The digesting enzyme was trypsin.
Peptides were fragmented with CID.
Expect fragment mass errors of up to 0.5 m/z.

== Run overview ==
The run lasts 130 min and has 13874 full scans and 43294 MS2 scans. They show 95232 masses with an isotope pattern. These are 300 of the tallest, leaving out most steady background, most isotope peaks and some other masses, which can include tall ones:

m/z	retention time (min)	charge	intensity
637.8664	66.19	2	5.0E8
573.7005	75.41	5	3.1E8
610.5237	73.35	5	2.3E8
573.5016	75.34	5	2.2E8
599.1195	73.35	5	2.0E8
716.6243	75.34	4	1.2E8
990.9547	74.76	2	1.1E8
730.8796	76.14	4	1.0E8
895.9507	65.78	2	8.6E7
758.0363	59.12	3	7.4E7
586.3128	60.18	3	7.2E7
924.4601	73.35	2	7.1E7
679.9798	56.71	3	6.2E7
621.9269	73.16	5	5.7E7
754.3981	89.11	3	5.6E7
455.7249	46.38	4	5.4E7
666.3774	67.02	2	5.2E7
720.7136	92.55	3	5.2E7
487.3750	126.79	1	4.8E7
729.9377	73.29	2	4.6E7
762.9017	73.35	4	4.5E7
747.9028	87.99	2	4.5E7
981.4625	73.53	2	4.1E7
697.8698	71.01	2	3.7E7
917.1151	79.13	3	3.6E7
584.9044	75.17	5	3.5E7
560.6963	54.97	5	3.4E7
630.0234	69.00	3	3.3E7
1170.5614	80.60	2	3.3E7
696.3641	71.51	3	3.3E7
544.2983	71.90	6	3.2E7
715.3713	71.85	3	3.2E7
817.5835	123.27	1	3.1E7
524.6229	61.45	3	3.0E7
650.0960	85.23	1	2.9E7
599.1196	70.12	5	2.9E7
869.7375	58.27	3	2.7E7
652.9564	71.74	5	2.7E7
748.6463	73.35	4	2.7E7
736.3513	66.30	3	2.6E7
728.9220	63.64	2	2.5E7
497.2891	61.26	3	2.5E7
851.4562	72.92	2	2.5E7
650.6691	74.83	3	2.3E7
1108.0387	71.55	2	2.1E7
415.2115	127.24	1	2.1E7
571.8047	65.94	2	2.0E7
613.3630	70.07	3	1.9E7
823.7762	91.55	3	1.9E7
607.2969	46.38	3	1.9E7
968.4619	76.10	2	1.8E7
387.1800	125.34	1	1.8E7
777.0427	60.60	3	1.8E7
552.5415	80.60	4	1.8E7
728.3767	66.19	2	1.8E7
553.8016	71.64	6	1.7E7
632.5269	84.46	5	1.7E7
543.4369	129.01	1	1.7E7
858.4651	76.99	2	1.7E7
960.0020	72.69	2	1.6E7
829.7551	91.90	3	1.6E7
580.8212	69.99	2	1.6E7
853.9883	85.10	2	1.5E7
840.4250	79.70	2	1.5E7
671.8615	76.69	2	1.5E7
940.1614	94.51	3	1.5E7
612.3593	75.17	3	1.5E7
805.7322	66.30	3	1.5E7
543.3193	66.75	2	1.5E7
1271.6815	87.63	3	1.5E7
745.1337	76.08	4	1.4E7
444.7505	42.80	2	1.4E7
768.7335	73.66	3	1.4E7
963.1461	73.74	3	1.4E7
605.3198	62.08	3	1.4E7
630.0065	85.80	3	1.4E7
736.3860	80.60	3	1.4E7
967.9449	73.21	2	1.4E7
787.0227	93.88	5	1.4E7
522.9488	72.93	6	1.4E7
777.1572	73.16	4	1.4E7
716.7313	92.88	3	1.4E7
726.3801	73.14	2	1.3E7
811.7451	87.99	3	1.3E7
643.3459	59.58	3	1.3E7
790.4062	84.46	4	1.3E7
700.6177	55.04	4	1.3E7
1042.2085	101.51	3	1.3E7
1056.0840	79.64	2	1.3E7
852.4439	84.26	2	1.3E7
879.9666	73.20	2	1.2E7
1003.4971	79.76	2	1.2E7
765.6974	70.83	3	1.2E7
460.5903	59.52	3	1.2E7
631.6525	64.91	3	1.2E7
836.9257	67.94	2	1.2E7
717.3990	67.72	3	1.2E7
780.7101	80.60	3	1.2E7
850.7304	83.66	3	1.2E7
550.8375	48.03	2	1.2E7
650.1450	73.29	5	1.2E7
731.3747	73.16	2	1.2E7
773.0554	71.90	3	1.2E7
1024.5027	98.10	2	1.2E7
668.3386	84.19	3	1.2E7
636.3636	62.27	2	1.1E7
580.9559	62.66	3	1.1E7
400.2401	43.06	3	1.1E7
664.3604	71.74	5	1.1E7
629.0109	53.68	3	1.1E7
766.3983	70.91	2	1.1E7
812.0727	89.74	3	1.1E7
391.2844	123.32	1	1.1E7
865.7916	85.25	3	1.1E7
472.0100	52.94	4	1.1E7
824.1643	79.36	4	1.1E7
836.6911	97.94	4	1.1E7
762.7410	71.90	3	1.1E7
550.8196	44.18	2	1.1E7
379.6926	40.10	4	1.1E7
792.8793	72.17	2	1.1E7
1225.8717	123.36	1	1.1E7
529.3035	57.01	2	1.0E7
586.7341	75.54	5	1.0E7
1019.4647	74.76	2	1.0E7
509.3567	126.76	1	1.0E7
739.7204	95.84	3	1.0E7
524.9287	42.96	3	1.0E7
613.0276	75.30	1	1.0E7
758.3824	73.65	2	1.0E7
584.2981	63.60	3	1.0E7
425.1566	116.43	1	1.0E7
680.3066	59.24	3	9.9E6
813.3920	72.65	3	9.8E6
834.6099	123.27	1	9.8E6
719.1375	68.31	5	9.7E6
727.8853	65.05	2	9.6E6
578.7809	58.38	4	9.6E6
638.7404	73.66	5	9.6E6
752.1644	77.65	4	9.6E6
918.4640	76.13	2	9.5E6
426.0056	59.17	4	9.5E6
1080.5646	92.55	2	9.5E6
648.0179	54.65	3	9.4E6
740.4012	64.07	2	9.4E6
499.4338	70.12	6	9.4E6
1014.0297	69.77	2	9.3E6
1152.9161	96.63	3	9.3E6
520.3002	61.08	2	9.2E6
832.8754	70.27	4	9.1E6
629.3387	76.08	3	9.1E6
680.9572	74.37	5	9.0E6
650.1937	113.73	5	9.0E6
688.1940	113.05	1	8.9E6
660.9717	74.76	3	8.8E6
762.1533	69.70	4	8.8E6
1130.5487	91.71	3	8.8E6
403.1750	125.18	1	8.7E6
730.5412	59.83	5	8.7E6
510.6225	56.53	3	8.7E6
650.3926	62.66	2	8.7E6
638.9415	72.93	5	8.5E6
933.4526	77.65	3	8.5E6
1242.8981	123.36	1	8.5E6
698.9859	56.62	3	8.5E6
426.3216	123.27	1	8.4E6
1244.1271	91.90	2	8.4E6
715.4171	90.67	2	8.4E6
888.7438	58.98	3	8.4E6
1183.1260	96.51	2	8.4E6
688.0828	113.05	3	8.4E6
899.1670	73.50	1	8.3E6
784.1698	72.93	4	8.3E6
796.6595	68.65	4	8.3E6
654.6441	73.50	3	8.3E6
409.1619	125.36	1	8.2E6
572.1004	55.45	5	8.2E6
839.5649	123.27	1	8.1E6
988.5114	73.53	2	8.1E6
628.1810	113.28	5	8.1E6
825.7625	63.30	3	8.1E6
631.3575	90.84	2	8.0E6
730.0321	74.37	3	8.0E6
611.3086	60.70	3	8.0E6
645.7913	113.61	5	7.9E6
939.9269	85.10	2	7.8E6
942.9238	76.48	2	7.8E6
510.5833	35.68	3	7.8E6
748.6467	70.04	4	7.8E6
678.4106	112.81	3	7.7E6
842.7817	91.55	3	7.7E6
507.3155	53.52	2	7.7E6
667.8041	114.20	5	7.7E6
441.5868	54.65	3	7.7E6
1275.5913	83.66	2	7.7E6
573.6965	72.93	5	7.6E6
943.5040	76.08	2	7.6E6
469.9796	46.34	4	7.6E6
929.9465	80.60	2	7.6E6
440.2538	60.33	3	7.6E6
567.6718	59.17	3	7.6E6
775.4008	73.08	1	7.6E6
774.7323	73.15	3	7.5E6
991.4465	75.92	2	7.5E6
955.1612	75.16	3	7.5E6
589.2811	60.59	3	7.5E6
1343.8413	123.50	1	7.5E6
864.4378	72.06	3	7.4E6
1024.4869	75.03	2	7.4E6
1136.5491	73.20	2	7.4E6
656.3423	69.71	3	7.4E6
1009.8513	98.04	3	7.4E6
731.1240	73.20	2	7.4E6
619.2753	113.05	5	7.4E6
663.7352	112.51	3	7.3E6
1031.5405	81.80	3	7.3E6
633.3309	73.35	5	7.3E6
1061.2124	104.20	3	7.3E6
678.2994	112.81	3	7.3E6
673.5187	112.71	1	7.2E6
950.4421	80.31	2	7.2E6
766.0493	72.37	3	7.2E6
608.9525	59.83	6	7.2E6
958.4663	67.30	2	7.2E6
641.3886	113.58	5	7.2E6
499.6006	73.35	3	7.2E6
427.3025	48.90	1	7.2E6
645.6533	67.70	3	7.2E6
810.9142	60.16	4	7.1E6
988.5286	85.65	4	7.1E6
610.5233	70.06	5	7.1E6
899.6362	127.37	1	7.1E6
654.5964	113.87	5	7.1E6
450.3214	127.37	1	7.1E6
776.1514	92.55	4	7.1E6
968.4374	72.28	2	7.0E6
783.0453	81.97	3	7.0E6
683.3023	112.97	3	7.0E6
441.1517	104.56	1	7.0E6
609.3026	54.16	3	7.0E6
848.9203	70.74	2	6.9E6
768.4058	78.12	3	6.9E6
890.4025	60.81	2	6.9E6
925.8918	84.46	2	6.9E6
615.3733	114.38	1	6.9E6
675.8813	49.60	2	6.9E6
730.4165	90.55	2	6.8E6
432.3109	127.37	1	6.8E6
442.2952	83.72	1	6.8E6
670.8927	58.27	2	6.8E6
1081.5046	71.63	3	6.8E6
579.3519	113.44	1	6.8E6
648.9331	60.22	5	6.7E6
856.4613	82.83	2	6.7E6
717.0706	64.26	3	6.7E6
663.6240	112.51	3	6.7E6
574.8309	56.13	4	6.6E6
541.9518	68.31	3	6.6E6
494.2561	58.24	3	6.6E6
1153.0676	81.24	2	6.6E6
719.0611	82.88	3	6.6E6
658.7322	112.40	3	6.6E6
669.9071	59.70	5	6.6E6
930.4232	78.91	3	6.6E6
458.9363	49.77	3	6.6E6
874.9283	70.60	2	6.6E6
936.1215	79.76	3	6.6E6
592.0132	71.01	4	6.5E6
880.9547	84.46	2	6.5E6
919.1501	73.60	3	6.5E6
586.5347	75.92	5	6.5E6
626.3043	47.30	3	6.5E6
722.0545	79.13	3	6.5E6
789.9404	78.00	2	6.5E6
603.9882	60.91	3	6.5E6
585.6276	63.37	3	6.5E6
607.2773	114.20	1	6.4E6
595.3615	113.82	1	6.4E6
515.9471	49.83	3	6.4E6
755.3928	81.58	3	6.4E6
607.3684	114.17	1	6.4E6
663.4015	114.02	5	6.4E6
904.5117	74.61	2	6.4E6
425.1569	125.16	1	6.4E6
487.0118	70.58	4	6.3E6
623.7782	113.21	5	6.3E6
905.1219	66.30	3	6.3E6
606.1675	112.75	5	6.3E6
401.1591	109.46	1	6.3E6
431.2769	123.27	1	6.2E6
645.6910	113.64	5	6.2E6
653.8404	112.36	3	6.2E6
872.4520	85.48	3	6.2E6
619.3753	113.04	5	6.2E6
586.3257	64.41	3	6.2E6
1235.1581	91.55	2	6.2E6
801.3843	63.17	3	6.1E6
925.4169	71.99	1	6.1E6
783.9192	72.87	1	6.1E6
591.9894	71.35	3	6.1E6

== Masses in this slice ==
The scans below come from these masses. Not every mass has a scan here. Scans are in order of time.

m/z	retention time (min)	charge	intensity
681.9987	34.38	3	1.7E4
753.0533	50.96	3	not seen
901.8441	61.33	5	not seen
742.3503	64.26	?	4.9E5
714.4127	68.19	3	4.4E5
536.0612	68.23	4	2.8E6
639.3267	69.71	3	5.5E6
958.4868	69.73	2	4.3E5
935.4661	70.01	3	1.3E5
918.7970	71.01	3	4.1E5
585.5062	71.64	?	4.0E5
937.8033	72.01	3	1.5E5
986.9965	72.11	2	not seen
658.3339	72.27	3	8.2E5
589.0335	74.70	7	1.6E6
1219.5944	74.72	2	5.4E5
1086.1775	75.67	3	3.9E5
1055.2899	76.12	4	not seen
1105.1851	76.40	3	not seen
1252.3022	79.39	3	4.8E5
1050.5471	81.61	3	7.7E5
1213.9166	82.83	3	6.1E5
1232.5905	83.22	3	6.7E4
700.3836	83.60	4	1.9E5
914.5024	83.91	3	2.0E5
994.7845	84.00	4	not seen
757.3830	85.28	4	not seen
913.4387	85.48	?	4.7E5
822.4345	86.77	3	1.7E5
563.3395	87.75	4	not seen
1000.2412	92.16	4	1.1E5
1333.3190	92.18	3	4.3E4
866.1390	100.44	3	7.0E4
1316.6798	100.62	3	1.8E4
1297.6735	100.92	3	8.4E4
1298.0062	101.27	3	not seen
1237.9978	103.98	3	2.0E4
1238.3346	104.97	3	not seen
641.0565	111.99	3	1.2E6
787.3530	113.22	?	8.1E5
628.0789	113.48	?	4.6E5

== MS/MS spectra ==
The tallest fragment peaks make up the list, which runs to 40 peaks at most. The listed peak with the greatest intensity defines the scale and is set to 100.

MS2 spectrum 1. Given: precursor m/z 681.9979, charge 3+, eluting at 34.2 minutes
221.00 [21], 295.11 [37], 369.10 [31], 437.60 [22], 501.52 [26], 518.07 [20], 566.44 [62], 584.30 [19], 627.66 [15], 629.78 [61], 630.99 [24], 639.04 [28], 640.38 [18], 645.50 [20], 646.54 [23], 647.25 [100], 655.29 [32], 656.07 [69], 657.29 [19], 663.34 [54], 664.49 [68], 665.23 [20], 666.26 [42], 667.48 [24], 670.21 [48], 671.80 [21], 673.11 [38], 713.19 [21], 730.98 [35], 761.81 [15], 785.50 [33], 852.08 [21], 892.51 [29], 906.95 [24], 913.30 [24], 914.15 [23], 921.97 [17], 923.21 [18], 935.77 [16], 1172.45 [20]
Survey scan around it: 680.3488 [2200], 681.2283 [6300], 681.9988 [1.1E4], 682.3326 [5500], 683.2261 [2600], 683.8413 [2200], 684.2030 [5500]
Explained peaks:
518.07,y5
437.60,y8^2
566.44,y10^2
666.26,y12^2
730.98,y13^2
852.08,y15^2
584.30,b4
713.19,b5
913.30,b7
935.77,b16^2
906.95,y16-18^2
Interpretation: (cam)-RQLEEAEEEAQRANASR
Certainty: tentative
Lower-ranked matches: RQLE(cam)EAEEEAQRANASR [doubtful]

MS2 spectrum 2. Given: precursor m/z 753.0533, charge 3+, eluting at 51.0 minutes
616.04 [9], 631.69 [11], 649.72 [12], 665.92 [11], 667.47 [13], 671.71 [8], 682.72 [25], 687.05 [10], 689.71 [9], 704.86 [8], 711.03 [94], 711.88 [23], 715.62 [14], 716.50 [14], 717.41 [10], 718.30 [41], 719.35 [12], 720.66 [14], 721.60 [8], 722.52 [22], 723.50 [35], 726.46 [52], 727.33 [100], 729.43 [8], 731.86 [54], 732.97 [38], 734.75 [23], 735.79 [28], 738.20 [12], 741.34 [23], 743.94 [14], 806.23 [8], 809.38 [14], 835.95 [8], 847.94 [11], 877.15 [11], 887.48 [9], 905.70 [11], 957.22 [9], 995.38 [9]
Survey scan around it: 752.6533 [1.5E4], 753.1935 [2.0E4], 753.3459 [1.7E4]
Explained peaks: none
Interpretation: no peptide assigned

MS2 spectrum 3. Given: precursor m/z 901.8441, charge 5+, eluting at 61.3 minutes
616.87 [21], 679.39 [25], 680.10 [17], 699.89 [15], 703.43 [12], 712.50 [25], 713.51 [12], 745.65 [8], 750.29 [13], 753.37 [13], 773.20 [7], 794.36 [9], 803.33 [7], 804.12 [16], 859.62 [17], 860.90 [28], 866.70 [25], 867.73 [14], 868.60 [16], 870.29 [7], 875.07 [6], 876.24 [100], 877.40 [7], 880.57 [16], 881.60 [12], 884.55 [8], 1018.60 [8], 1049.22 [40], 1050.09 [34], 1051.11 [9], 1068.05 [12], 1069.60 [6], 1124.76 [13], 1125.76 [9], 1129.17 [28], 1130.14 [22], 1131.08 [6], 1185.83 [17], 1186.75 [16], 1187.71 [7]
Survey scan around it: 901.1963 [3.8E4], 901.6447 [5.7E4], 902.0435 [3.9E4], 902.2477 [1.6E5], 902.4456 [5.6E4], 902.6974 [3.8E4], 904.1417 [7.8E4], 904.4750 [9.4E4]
Explained peaks:
884.55,y7
1049.22,y18^2
1129.17,y19^2
1185.83,y20^2
1068.05,b20^2
712.50,b20^3
1124.76,b21^2
1018.60,b19^2 or b10-17
Interpretation: VERRPPDAGGC(cam)LHADTDMGVLC(cam)PTGC(cam)TLQQTLLNQERPIK isolated at M+1
Certainty: tentative

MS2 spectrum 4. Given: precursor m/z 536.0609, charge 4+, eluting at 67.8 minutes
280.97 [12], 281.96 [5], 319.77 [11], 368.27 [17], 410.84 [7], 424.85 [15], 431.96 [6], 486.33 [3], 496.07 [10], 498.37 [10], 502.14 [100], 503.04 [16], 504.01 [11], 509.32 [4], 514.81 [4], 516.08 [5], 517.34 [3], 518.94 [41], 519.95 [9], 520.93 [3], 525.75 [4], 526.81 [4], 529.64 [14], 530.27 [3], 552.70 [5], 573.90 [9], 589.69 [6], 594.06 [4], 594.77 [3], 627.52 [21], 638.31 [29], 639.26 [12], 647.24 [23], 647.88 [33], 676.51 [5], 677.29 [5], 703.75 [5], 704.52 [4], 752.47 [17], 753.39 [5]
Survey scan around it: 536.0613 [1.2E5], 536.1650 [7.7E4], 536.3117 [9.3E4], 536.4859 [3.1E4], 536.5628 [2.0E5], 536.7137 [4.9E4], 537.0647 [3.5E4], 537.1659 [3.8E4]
Explained peaks:
486.33,y4
573.90,y9^2
647.24,y10^2
752.47,y12^2
502.14,y12^3
638.31,b6
319.77,b6^2
424.85,b8^2
498.37,b9^2
368.27,b7^2 or y3-17
639.26,b6 M+1
Interpretation: ISRPIAPIFIRDFETLPR
Certainty: confident

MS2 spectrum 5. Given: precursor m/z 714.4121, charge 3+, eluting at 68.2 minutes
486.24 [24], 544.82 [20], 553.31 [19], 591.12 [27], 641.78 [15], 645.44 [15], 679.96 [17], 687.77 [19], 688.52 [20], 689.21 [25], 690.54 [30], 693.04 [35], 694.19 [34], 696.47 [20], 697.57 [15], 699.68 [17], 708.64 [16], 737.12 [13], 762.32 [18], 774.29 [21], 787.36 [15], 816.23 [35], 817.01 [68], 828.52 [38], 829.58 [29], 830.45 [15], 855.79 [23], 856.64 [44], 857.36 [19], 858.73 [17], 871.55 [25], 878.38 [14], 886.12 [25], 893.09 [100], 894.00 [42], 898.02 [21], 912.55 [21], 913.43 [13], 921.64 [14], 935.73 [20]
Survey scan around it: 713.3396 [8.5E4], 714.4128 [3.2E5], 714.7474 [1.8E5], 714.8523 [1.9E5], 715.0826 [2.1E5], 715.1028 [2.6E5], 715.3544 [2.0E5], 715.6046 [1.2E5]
Explained peaks:
486.24,y4
762.32,y6
893.09,y15^2
690.54,b12^2
828.52,b14^2
935.73,b16^2
708.64,prec-18^3
Interpretation: ISRPIAPIFIRDFETLPR
Certainty: tentative

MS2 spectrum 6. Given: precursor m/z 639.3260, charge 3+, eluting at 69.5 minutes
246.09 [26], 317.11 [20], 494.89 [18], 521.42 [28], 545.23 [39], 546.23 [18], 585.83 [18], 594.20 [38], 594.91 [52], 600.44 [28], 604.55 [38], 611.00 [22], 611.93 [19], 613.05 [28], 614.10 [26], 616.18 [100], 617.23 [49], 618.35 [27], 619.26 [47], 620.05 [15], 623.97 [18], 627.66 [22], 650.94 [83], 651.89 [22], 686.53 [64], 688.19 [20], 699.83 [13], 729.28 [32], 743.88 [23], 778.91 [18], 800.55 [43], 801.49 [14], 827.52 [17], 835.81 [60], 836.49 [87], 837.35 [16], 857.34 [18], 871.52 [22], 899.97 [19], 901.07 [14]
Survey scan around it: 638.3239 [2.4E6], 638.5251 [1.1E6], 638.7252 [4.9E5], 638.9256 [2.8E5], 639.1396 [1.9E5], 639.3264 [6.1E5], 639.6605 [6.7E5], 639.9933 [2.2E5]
Explained peaks:
246.09,y2
317.11,y3
545.23,y5
616.18,y6
729.28,y7
857.34,y8
494.89,b8^2
594.20,b10^2
650.94,b11^2
686.53,b12^2
743.88,b13^2
800.55,b14^2
835.81,b15^2
871.52,b16^2
546.23,y5 M+1
617.23,y6 M+1
Interpretation: C(cam)DRVDQLTAQLADLAAR
Certainty: confident

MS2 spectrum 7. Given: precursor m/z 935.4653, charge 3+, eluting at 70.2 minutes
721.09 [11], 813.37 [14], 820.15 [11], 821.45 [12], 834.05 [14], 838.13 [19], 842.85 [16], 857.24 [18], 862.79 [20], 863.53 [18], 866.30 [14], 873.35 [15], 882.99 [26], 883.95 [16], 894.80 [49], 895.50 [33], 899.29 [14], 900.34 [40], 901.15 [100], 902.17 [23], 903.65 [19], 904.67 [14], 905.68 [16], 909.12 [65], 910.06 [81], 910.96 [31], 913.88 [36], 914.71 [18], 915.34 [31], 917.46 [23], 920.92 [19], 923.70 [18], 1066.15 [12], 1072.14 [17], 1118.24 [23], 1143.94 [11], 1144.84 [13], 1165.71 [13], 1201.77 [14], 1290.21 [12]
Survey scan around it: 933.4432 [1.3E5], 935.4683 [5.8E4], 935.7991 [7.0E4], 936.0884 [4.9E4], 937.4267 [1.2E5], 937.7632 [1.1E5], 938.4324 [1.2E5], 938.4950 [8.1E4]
Explained peaks: none
Interpretation: none found

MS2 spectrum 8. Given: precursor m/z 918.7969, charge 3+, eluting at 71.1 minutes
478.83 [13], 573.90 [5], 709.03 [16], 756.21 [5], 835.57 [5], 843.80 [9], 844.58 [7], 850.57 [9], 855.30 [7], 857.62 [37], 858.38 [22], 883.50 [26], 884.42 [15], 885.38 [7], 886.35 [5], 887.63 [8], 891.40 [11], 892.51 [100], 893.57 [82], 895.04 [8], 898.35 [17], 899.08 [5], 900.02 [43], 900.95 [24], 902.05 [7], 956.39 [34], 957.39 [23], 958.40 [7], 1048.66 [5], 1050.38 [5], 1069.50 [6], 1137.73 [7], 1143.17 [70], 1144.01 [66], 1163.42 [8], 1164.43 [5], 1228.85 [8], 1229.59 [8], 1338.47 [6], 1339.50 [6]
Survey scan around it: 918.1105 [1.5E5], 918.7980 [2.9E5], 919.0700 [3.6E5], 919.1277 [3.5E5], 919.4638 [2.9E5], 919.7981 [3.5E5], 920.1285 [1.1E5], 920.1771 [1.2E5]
Explained peaks:
956.39,y8
478.83,y8^2
1069.50,y9
709.03,y12^2
1338.47,b11
843.80,b14^2
900.02,b15^2
891.40,b15-17^2 or b15-18^2
957.39,y8 M+1
1339.50,b11 M+1
Interpretation: YYLNDLDRVADPSYLPTQQDVLR
Certainty: tentative

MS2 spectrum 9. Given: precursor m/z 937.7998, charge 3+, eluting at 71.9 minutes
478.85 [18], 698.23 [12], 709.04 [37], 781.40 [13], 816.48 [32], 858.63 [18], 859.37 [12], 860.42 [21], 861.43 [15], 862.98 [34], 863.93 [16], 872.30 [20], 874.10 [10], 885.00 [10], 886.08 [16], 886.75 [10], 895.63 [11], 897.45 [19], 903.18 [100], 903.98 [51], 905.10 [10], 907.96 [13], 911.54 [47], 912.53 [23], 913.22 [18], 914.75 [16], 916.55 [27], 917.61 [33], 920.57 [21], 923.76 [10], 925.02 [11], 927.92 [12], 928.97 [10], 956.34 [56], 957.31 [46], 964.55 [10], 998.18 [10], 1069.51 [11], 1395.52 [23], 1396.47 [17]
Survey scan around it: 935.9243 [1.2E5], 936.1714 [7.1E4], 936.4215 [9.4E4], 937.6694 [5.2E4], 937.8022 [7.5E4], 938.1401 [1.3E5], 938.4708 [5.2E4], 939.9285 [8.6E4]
Explained peaks: none
Interpretation: unknown

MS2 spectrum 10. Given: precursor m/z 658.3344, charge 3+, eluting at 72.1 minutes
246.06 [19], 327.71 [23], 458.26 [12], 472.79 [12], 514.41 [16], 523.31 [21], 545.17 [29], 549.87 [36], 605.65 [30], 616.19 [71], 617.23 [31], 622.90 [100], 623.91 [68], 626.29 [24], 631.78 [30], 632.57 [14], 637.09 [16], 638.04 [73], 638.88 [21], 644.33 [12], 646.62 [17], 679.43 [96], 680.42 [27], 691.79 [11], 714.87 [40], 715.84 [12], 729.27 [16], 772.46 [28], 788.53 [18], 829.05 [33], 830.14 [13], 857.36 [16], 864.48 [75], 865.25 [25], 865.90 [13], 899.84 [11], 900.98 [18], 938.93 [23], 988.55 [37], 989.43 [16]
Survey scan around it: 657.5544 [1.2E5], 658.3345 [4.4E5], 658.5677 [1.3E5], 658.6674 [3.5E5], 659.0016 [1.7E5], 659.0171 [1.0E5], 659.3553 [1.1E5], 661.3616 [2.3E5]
Compared with scan 6, this peptide measures about 57.03 Da heavier. The peaks in common include scan 6's y2, y5, y6, y7 and y8. Moved by the same mass, divided by the ion's charge: scan 6's b8^2 to 523.31, b10^2 to 622.90, b11^2 to 679.43, b12^2 to 714.87, b13^2 to 772.46.
Explained peaks:
246.06,y2
545.17,y5
616.19,y6
729.27,y7
857.36,y8
472.79,b7^2
523.31,b8^2
622.90,b10^2
679.43,b11^2
714.87,b12^2
772.46,b13^2
829.05,b14^2
864.48,b15^2
899.84,b16^2
549.87,b9-18^2
617.23,y6 M+1
Interpretation: (cam)-C(cam)DRVDQLTAQLADLAAR
Certainty: leaning

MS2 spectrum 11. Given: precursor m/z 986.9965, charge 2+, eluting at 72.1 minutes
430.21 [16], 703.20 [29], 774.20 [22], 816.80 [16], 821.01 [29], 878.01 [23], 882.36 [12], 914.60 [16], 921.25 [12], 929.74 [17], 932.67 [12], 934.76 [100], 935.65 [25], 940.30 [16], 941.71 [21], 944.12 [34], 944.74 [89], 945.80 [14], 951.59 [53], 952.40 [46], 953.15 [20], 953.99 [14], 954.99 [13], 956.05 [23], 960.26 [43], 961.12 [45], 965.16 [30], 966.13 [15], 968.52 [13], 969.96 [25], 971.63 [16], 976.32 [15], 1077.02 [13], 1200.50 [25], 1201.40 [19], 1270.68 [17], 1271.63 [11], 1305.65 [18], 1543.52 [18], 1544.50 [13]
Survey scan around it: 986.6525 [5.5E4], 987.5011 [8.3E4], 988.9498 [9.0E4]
Explained peaks:
430.21,y4
1270.68,y12
821.01,y15^2
703.20,b5
944.12,b7
1543.52,b13
1271.63,y12 M+1
1544.50,b13 M+1
Interpretation: (cam)-C(cam)DRVDQLTAQLADLAAR
Certainty: doubtful
Lower-ranked matches: C(cam)D(cam)RVDQLTAQLADLAAR [doubtful]

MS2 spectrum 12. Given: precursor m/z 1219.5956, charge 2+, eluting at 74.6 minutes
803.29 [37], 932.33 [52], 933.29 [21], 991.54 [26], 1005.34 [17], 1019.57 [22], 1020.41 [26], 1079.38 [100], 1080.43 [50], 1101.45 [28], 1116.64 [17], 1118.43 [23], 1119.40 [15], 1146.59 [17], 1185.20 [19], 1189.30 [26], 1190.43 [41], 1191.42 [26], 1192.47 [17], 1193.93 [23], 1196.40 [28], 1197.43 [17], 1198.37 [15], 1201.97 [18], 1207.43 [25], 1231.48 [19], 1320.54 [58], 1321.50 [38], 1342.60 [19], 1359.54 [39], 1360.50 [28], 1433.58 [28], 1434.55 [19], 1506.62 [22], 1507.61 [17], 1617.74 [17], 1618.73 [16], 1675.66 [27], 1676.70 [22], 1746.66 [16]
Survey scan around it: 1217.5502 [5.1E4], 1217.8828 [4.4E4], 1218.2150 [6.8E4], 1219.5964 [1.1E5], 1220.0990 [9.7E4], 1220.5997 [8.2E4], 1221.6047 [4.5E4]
Explained peaks:
803.29,y7
932.33,y8
1079.38,y9
1207.43,y10
1320.54,y11
1433.58,y12
1675.66,y14
1746.66,y15
1020.41,y17^2
1005.34,b9
1118.43,b10
1231.48,b11
1359.54,b12
1506.62,b13
1101.45,b10-17
1342.60,b12-17
1617.74,b14-18
933.29,y8 M+1
1080.43,y9 M+1
1119.40,b10 M+1
1321.50,y11 M+1
1360.50,b12 M+1
1434.55,y12 M+1
1507.61,b13 M+1
1618.73,b14-18 M+1
1676.70,y14 M+1
Interpretation: GTQLYEANQLLQFENNAEDLK
Certainty: confident

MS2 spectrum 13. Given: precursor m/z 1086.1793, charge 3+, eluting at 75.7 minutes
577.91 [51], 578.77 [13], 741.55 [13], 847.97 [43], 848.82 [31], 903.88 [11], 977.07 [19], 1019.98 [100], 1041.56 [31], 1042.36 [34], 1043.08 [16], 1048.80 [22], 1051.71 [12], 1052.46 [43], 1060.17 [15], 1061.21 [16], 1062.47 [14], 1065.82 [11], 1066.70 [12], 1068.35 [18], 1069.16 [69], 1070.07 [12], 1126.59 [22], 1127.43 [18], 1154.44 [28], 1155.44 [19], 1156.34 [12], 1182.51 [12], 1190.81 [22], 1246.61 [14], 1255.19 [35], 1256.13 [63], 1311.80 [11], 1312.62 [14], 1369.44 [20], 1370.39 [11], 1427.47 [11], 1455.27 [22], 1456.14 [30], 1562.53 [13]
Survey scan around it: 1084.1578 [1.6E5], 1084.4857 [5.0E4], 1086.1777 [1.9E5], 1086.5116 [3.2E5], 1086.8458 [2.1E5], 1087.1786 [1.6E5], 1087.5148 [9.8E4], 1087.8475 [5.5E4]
Explained peaks:
1154.44,y10
577.91,y10^2
847.97,y15^2
977.07,y17^2
1041.56,y18^2
1126.59,y20^2
1255.19,y22^2
1369.44,y24^2
1455.27,y26^2
1048.80,y28^3
1562.53,b14
1052.46,b19^2
1190.81,y21^2 or b22-18^2
1311.80,y23^2 or b24-18^2
1155.44,y10 M+1
Interpretation: LSFGDDIEQAVEEEPVQDTPPTELHFGEK
Certainty: fairly confident

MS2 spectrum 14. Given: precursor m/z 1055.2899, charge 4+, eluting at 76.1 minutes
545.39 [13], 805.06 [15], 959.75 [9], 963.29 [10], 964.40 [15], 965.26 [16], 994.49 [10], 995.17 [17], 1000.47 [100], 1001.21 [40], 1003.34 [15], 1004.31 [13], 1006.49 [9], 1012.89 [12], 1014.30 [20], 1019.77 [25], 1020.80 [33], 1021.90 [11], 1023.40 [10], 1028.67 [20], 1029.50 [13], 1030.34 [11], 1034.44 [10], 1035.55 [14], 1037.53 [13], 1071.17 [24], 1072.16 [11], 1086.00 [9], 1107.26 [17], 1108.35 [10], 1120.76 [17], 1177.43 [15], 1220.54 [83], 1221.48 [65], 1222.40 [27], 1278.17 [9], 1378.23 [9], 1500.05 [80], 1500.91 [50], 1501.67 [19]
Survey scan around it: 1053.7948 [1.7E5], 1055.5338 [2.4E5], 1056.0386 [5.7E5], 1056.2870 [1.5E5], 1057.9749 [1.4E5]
Explained peaks:
545.39,y5
805.06,y15^2
1014.30,y18^2
1071.17,y19^2
1120.76,y20^2
1177.43,y21^2
1378.23,y25^2
1500.05,y27^2
1000.47,y27^3
1086.00,y30^3
963.29,b7
1001.21,b26^3
1220.54,b10 or y22^2
Interpretation: (cam)-C(cam)RC(cam)TNTISGIPFNSISLVNVYRPGVHC(cam)ADVEVIATLK
Certainty: doubtful

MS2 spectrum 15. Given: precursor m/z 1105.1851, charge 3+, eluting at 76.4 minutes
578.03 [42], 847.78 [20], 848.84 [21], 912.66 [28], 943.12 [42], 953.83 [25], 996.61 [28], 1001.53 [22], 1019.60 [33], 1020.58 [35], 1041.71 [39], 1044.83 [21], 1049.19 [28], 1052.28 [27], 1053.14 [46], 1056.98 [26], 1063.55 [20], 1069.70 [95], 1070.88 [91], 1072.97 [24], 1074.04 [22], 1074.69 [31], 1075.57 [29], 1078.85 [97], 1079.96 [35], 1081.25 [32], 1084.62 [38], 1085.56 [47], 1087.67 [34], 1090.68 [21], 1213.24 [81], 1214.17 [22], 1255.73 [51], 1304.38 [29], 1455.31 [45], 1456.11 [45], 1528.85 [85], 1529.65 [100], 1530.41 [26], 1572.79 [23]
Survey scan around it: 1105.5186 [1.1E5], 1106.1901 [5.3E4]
Explained peaks:
578.03,y10^2
1255.73,y11
847.78,y15^2
912.66,y16^2
1041.71,y18^2
1455.31,y26^2
1528.85,y27^2
1019.60,y27^3
Interpretation: (cam)-LSFGDDIEQAVEEEPVQDTPPTELHFGEK
Certainty: doubtful

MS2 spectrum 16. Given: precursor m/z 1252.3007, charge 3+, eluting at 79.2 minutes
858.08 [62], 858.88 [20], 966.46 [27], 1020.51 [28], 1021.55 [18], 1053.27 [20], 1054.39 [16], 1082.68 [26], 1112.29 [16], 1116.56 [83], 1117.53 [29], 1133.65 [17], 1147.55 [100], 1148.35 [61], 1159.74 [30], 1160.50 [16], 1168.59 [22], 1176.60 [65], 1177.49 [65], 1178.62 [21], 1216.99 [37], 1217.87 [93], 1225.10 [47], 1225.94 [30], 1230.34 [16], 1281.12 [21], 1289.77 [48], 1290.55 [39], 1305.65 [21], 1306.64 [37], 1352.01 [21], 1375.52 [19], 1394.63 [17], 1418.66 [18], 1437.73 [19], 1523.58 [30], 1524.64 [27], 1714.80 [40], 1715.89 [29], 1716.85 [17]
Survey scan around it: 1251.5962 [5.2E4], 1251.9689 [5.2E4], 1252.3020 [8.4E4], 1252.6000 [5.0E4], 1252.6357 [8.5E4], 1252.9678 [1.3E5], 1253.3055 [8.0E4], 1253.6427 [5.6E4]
Explained peaks:
966.46,y8
1176.60,y10
1305.65,y11
1714.80,y15
858.08,y15^2
1116.56,y19^2
1159.74,y20^2
1523.58,b15
1020.51,b19^2
1168.59,b22^2
1225.10,b23^2
1289.77,b24^2
1394.63,b26^2
1418.66,y12 or b14-18
1524.64,b15 M+1
1715.89,y15 M+1
Interpretation: VLALYNQHNPGASASPC(cam)C(cam)VPQALEPLPIVYYVGR isolated at M+1
Certainty: tentative

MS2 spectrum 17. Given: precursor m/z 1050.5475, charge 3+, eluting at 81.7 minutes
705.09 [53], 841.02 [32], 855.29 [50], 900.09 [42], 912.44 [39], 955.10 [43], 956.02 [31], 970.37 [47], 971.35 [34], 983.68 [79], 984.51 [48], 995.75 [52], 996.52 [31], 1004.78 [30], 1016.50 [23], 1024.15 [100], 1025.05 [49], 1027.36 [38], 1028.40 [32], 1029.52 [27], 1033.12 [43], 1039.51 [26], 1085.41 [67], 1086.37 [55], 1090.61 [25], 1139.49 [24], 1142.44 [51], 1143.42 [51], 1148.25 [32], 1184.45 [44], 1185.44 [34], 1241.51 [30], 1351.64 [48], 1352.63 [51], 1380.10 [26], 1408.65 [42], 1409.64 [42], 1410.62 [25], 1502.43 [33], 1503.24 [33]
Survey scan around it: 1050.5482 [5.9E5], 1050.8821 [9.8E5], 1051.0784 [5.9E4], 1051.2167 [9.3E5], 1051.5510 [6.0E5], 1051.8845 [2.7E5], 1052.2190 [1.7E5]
Explained peaks:
855.29,y7
970.37,y8
1142.44,y9
1241.51,y10
900.09,y16^2
1139.49,b10
1351.64,b12
1408.65,b13
955.10,b18^2
1004.78,b19^2
1090.61,b20^2
1148.25,b21^2
1502.43,b27^2
971.35,y8 M+1
1352.63,b12 M+1
1409.64,b13 M+1
Interpretation: NIILEEGKEILVGDVGQTVD(cam)DPYTTFVK
Certainty: doubtful
Lower-ranked matches: NIILEEGKEILVGD(cam)VGQTVDDPYTTFVK [doubtful]; (cam)-NIILEEGKEILVGDVGQTVDDPYTTFVK [doubtful]

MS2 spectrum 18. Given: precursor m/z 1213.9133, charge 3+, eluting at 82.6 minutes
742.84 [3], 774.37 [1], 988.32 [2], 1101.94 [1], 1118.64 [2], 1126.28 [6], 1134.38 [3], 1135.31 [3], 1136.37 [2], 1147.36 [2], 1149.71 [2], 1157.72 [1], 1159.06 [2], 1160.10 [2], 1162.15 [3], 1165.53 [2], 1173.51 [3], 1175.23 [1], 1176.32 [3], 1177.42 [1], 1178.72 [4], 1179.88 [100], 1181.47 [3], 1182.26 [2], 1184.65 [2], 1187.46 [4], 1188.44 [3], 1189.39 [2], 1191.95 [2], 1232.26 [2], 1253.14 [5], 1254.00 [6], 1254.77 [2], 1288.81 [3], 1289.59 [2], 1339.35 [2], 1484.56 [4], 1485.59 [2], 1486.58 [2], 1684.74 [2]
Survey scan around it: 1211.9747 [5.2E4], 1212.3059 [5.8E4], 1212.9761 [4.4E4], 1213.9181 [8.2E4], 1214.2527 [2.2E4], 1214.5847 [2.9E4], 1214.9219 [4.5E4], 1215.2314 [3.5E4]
Explained peaks:
1484.56,y13
742.84,y13^2
1253.14,y23^2
1288.81,y24^2
1134.38,b10
1187.46,b11-18
1188.44,b11-18 M+1
1485.59,y13 M+1
Interpretation: VVWSDSFEIAAPSDSYLSAEPGQDVTLTC(cam)QLPR isolated at M+1
Certainty: tentative

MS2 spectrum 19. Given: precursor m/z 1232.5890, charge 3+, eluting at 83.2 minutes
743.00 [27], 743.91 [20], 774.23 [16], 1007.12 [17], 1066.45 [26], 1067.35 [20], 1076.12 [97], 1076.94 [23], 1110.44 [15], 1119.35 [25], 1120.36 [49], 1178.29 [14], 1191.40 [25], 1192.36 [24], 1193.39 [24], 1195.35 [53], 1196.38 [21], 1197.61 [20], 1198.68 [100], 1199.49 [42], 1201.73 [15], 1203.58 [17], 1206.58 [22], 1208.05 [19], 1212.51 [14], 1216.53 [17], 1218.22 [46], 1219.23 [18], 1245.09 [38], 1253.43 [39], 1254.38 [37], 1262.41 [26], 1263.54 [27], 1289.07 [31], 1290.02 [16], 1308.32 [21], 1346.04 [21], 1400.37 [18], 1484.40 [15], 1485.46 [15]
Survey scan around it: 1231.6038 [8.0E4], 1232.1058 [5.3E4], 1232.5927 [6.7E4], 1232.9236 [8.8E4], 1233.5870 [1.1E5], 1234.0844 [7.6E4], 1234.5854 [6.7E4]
Explained peaks:
774.23,y6
1484.40,y13
743.00,y13^2
1253.43,y23^2
1289.07,y24^2
1120.36,b9
1191.40,b10
1262.41,b11
1192.36,b10 M+1
1485.46,y13 M+1
Interpretation: (cam)-VVWSDSFEIAAPSDSYLSAEPGQDVTLTC(cam)QLPR
Certainty: tentative

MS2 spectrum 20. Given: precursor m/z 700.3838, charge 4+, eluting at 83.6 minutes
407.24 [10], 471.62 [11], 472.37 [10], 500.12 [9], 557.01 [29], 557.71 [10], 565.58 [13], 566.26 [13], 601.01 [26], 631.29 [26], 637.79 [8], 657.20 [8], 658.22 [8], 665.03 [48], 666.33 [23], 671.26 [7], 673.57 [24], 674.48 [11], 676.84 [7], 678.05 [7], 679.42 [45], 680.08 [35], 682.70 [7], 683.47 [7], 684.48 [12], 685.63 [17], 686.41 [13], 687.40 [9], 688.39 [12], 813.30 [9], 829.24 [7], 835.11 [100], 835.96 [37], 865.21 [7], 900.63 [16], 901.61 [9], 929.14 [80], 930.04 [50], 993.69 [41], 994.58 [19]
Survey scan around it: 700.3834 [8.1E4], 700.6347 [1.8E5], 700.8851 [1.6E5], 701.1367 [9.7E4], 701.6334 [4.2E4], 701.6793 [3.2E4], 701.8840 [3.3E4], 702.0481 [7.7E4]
Explained peaks:
835.11,y15^2
900.63,y16^2
601.01,y16^3
929.14,y17^2
993.69,y18^2
472.37,b4
407.24,b7^2
671.26,b12^2
Interpretation: SRDIEVLEGMPLFAE(cam)LSGNLVPVKK
Certainty: doubtful
Lower-ranked matches: SRDIEVLEGMPLFAELSGNLVPVK(cam)K [doubtful]

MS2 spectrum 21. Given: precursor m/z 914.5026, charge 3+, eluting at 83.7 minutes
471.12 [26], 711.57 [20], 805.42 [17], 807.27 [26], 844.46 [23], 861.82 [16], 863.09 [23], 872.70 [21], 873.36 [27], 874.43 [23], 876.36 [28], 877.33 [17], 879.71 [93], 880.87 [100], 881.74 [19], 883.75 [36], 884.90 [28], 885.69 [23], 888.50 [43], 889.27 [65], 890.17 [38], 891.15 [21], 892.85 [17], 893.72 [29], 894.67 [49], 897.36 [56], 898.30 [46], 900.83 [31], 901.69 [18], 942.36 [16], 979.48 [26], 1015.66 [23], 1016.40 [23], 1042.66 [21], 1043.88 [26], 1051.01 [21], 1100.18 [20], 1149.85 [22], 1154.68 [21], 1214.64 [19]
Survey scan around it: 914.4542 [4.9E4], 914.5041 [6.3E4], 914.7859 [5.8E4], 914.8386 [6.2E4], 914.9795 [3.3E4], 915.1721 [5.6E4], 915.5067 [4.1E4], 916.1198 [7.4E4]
Explained peaks:
942.36,b8
844.46,b15^2
900.83,y17^2 or b16^2
Interpretation: SRDIEVLEGMPLFAELSGNLVPVKK
Certainty: tentative

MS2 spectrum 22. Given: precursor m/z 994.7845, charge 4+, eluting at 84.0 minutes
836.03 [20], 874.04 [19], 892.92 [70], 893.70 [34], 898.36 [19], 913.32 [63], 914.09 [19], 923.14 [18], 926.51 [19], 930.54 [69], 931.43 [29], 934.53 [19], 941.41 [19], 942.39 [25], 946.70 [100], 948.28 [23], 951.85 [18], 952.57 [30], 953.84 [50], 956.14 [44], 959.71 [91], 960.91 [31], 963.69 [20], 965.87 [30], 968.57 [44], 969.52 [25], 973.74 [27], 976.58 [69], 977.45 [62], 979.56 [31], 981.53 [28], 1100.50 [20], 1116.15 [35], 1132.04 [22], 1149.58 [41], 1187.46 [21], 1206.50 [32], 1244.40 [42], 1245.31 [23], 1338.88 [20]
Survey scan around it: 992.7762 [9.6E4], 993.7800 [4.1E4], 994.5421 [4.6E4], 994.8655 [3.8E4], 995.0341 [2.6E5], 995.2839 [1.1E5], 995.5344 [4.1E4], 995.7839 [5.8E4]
Explained peaks:
1100.50,y10
1187.46,y11
1132.04,b19^2
874.04,b22^3
1338.88,b23^2
892.92,b23^3
959.71,b25^3
1149.58,b30^3
981.53,y9-18
976.58,b16^2 or y26^3
Interpretation: (cam)-AGPHKEIYPYVIQELRPTLNELGISTPEELGLDKV
Certainty: doubtful
Lower-ranked matches: AGPH(cam)KEIYPYVIQELRPTLNELGISTPEELGLDKV [doubtful]

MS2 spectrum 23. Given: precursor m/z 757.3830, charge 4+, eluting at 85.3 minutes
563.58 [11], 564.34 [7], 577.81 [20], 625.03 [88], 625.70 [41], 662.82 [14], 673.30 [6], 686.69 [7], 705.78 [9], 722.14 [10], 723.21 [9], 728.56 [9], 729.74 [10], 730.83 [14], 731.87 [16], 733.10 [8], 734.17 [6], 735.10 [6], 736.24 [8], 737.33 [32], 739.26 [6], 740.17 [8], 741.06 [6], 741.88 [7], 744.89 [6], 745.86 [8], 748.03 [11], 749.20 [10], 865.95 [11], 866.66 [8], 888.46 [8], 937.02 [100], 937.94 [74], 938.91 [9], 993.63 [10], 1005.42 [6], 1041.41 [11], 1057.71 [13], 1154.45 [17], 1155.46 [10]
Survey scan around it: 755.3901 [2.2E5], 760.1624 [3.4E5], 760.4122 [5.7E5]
Explained peaks:
673.30,y11^2
729.74,y12^2
888.46,y15^2
937.02,y16^2
625.03,y16^3
993.63,y17^2
662.82,y17^3
1041.41,b9
1154.45,b10
577.81,b10^2
728.56,b13^2
1155.46,b10 M+1
Interpretation: LKGIEEEEILPGFILC(cam)DLNNLC(cam)HSGR
Certainty: tentative

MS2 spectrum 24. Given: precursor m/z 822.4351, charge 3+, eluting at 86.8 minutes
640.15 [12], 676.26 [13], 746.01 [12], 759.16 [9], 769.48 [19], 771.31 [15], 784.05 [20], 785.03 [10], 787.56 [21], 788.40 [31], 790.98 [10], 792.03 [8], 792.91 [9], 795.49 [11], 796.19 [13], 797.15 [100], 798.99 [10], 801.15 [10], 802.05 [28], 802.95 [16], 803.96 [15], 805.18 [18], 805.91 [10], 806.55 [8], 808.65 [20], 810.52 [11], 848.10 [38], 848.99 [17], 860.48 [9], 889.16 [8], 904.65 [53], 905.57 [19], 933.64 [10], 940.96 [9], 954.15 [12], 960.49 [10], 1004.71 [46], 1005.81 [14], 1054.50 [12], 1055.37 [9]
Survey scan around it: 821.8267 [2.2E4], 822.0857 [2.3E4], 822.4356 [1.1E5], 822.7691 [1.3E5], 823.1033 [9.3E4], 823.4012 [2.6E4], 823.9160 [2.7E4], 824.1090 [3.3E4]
Explained peaks:
784.05,y15^2
848.10,y17^2
904.65,y18^2
954.15,y19^2
1004.71,y20^2
771.31,b7
860.48,b17^2
Interpretation: DDQVTVIGAGVTLHEALAAAE(cam)SLK
Certainty: doubtful
Lower-ranked matches: DDQVTVIGAGVTLH(cam)EALAAAESLK [doubtful]

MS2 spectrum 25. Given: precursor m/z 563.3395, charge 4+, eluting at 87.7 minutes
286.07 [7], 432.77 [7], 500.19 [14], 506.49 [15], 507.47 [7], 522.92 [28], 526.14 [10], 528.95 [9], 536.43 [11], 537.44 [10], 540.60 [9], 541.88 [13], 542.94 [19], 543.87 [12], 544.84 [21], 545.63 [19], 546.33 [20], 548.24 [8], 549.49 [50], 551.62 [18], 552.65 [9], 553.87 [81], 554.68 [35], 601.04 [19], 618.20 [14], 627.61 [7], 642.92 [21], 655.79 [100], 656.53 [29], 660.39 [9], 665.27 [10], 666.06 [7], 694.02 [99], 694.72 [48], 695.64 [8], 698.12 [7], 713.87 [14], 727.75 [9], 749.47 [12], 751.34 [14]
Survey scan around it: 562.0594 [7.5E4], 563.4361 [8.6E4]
Explained peaks:
522.92,y9^2
601.04,y11^2
665.27,y12^2
694.02,y13^2
618.20,y17^3
655.79,y18^3
286.07,b2
751.34,b6
432.77,b7^2
526.14,b9^2
Interpretation: (cam)-IDLRPVLGEGVPILASFLRK
Certainty: doubtful
Lower-ranked matches: ID(cam)LRPVLGEGVPILASFLRK [doubtful]

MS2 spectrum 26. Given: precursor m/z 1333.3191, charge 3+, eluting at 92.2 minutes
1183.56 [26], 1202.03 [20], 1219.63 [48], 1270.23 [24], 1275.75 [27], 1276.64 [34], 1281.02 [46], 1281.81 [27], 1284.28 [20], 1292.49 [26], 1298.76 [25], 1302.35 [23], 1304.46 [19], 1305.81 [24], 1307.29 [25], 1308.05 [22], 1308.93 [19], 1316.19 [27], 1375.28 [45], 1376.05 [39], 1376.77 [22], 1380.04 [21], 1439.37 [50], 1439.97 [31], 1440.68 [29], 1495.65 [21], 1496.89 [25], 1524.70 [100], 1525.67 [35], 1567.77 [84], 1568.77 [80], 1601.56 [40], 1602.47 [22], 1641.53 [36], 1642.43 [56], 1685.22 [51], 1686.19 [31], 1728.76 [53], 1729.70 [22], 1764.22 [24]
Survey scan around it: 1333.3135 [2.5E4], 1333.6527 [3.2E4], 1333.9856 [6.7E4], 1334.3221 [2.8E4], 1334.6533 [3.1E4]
Explained peaks:
1183.56,y21^2
1275.75,y23^2
1375.28,y25^2
1439.37,y26^2
1495.65,y27^2
1524.70,y28^2
1567.77,y29^2
1641.53,y30^2
1685.22,y31^2
1728.76,y32^2
1764.22,y33^2
Interpretation: AAEEAASSFSGLQAQLAQAEQLAQSLQETAHQEQDALK
Certainty: fairly confident

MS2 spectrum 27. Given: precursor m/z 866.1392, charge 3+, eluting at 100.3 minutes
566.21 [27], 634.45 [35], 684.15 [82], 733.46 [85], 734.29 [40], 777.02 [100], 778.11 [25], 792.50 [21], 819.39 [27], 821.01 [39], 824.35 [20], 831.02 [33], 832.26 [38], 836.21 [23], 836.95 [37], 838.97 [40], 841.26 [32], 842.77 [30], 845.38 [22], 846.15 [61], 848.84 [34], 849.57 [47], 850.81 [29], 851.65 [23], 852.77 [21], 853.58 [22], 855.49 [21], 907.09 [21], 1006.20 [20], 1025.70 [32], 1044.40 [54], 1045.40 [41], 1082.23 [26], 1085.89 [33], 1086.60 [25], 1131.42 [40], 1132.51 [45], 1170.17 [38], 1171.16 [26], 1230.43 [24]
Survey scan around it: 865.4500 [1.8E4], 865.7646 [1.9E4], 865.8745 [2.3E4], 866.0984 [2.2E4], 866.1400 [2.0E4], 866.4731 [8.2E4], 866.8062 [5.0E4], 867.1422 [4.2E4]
Explained peaks:
846.15,y7
1044.40,y9
1131.42,y10
566.21,y10^2
1230.43,y11
634.45,b13^2
684.15,b14^2
733.46,b15^2
777.02,b16^2
1025.70,b21^2
1082.23,b22^2
1132.51,b23^2
1045.40,y9 M+1
Interpretation: AGAAPNPIFDIEAVVSPTSVLLTWK
Certainty: tentative

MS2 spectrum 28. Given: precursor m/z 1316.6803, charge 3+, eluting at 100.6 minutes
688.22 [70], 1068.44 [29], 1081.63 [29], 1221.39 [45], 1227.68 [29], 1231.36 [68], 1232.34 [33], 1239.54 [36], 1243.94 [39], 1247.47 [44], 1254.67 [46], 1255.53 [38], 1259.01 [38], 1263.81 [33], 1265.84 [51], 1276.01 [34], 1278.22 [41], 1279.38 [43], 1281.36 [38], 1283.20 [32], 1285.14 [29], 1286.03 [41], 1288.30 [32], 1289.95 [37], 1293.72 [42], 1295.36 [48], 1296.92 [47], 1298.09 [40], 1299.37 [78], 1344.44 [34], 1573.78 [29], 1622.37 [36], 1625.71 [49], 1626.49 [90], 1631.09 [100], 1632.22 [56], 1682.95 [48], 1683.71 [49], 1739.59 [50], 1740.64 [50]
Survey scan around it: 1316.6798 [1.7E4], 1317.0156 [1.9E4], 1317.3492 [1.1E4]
Explained peaks:
688.22,y6
1344.44,y12
1625.71,y29^2
1682.95,y30^2
1739.59,y31^2
1573.78,b29^2
1631.09,b30^2
1081.63,y19^2 or b10
1231.36,y11 or y22^2
1293.72,b12 or b24-18^2
Interpretation: SLGNVIDPLD(cam)VIHGVSLQGLYDQLLNSNLDPSEVEK
Certainty: doubtful
Lower-ranked matches: (cam)-SLGNVIDPLDVIHGVSLQGLYDQLLNSNLDPSEVEK [doubtful]; SLGNVIDPLDVIH(cam)GVSLQGLYDQLLNSNLDPSEVEK [doubtful]

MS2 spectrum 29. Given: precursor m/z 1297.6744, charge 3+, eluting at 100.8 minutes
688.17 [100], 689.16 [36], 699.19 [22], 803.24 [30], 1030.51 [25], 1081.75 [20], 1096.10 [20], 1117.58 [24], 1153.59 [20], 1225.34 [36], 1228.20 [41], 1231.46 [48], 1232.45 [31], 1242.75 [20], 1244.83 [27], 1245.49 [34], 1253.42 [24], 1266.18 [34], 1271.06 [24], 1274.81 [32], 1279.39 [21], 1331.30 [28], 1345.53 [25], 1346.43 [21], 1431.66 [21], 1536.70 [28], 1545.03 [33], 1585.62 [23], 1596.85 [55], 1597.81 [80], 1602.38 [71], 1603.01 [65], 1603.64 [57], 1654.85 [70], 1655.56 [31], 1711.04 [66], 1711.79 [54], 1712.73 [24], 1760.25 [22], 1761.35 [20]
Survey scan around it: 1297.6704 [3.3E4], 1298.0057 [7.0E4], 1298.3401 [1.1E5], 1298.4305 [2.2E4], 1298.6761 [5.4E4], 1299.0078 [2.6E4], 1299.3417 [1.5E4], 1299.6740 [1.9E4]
Explained peaks:
688.17,y6
803.24,y7
1030.51,y9
1117.58,y10
1231.46,y11
1585.62,y14
1081.75,y19^2
1596.85,y29^2
1711.04,y31^2
1760.25,y32^2
699.19,b7
1096.10,b21^2
1153.59,b22^2
1431.66,b27^2
1545.03,b29^2
1602.38,b30^2
1711.79,b17-18
689.16,y6 M+1
1232.45,y11 M+1
1712.73,b17-18 M+1
Interpretation: SLGNVIDPLDVIHGVSLQGLYDQLLNSNLDPSEVEK
Certainty: fairly confident

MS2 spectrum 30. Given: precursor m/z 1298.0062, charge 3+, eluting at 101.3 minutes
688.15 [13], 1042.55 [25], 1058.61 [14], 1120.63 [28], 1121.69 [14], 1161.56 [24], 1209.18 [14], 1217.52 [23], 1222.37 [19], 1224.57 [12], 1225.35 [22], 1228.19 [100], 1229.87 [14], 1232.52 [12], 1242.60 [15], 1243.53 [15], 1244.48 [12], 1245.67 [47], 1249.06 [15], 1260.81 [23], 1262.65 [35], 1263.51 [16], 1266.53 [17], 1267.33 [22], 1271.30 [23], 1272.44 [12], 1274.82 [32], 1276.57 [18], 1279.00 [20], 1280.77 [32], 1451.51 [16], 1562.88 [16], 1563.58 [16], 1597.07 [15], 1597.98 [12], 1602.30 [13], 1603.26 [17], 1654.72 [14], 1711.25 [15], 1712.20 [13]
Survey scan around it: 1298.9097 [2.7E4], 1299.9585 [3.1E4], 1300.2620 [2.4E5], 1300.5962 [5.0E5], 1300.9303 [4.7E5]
Explained peaks:
1597.07,y29^2
1654.72,y30^2
1711.25,y31^2
1217.52,b23^2
1602.30,b30^2
1222.37,y22-18^2
Interpretation: SLGNVIDPLDVIHGVSLQGLYDQLLNSNLDPSEVEK isolated at M+1
Certainty: doubtful
Lower-ranked matches: SLGNVIDPLDVIHGVSLQGLYDQLLNSN(deam)LDPSEVEK [doubtful]; SLGNVIDPLDVIHGVSLQGLYDQLLN(deam)SNLDPSEVEK [doubtful]

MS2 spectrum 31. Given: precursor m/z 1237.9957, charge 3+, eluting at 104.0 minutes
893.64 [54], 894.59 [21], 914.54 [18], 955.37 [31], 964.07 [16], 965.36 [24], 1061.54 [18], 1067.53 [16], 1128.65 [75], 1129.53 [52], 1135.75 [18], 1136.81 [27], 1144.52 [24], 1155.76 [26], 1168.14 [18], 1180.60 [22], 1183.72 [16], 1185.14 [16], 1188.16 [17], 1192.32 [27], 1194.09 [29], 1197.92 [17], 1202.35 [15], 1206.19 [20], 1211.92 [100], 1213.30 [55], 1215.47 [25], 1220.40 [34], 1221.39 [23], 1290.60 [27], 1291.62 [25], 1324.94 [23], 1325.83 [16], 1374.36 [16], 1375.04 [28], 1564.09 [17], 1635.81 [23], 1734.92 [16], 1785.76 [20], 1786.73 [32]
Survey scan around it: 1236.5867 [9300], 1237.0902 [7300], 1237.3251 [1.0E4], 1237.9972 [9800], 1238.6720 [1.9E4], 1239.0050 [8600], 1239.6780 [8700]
Explained peaks:
1785.76,y16
893.64,y16^2
1211.92,y22^2
1374.36,y25^2
965.36,b9
1290.60,b12
914.54,b17^2
964.07,b18^2
1564.09,b29^2
1183.72,b22-18^2
955.37,b18-18^2 or b18-17^2
1291.62,b12 M+1
Interpretation: ASHIQLDSLPEVPLLVDVPC(cam)LSAQLDDSILNIVK
Certainty: tentative

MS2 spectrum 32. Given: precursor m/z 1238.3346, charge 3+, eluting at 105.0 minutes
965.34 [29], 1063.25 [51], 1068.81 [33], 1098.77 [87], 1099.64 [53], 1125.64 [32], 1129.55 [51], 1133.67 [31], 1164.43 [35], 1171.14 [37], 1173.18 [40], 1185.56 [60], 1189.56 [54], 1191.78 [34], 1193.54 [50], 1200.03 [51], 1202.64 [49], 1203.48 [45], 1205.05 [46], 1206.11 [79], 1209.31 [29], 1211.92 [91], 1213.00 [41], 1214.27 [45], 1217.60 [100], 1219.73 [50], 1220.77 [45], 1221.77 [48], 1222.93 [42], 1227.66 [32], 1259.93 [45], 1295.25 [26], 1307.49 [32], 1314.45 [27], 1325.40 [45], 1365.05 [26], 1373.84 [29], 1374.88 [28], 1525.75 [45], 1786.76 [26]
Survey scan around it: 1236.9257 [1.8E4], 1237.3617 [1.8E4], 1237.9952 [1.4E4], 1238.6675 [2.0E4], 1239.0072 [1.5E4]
Explained peaks: none
Interpretation: unassigned

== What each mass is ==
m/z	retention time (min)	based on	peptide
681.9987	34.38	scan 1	(cam)-RQLEEAEEEAQRANASR (uncertain)
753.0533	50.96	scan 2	unlabelled
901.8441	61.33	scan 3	VERRPPDAGGC(cam)LHADTDMGVLC(cam)PTGC(cam)TLQQTLLNQERPIK isolated at M+1 (uncertain)
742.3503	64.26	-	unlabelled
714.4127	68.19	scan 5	ISRPIAPIFIRDFETLPR (uncertain)
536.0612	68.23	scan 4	ISRPIAPIFIRDFETLPR
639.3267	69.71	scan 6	C(cam)DRVDQLTAQLADLAAR
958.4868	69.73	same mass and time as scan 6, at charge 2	C(cam)DRVDQLTAQLADLAAR
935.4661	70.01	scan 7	unlabelled
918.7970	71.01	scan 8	YYLNDLDRVADPSYLPTQQDVLR (uncertain)
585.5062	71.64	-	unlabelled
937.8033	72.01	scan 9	unlabelled
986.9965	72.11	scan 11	(cam)-C(cam)DRVDQLTAQLADLAAR (only a guess)
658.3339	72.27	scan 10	(cam)-C(cam)DRVDQLTAQLADLAAR (uncertain)
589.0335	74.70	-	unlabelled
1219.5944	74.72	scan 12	GTQLYEANQLLQFENNAEDLK
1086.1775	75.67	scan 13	LSFGDDIEQAVEEEPVQDTPPTELHFGEK
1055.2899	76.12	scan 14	(cam)-C(cam)RC(cam)TNTISGIPFNSISLVNVYRPGVHC(cam)ADVEVIATLK (only a guess)
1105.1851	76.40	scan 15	(cam)-LSFGDDIEQAVEEEPVQDTPPTELHFGEK (only a guess)
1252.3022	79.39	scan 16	VLALYNQHNPGASASPC(cam)C(cam)VPQALEPLPIVYYVGR isolated at M+1 (uncertain)
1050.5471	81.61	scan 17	NIILEEGKEILVGDVGQTVD(cam)DPYTTFVK (only a guess)
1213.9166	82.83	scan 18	VVWSDSFEIAAPSDSYLSAEPGQDVTLTC(cam)QLPR isolated at M+1 (uncertain)
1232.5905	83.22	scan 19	(cam)-VVWSDSFEIAAPSDSYLSAEPGQDVTLTC(cam)QLPR (only a guess)
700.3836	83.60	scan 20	SRDIEVLEGMPLFAE(cam)LSGNLVPVKK (only a guess)
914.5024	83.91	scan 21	SRDIEVLEGMPLFAELSGNLVPVKK (uncertain)
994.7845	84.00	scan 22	(cam)-AGPHKEIYPYVIQELRPTLNELGISTPEELGLDKV (only a guess)
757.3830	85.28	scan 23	LKGIEEEEILPGFILC(cam)DLNNLC(cam)HSGR (uncertain)
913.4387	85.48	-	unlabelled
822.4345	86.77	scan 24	DDQVTVIGAGVTLHEALAAAE(cam)SLK (only a guess)
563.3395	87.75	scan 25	(cam)-IDLRPVLGEGVPILASFLRK (only a guess)
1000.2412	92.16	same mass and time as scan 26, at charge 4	AAEEAASSFSGLQAQLAQAEQLAQSLQETAHQEQDALK
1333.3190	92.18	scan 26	AAEEAASSFSGLQAQLAQAEQLAQSLQETAHQEQDALK
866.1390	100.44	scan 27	AGAAPNPIFDIEAVVSPTSVLLTWK (uncertain)
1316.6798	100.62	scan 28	SLGNVIDPLD(cam)VIHGVSLQGLYDQLLNSNLDPSEVEK (only a guess)
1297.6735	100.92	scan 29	SLGNVIDPLDVIHGVSLQGLYDQLLNSNLDPSEVEK
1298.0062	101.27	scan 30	SLGNVIDPLDVIHGVSLQGLYDQLLNSNLDPSEVEK isolated at M+1 (only a guess)
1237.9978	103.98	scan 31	ASHIQLDSLPEVPLLVDVPC(cam)LSAQLDDSILNIVK (uncertain)
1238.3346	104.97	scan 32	unlabelled
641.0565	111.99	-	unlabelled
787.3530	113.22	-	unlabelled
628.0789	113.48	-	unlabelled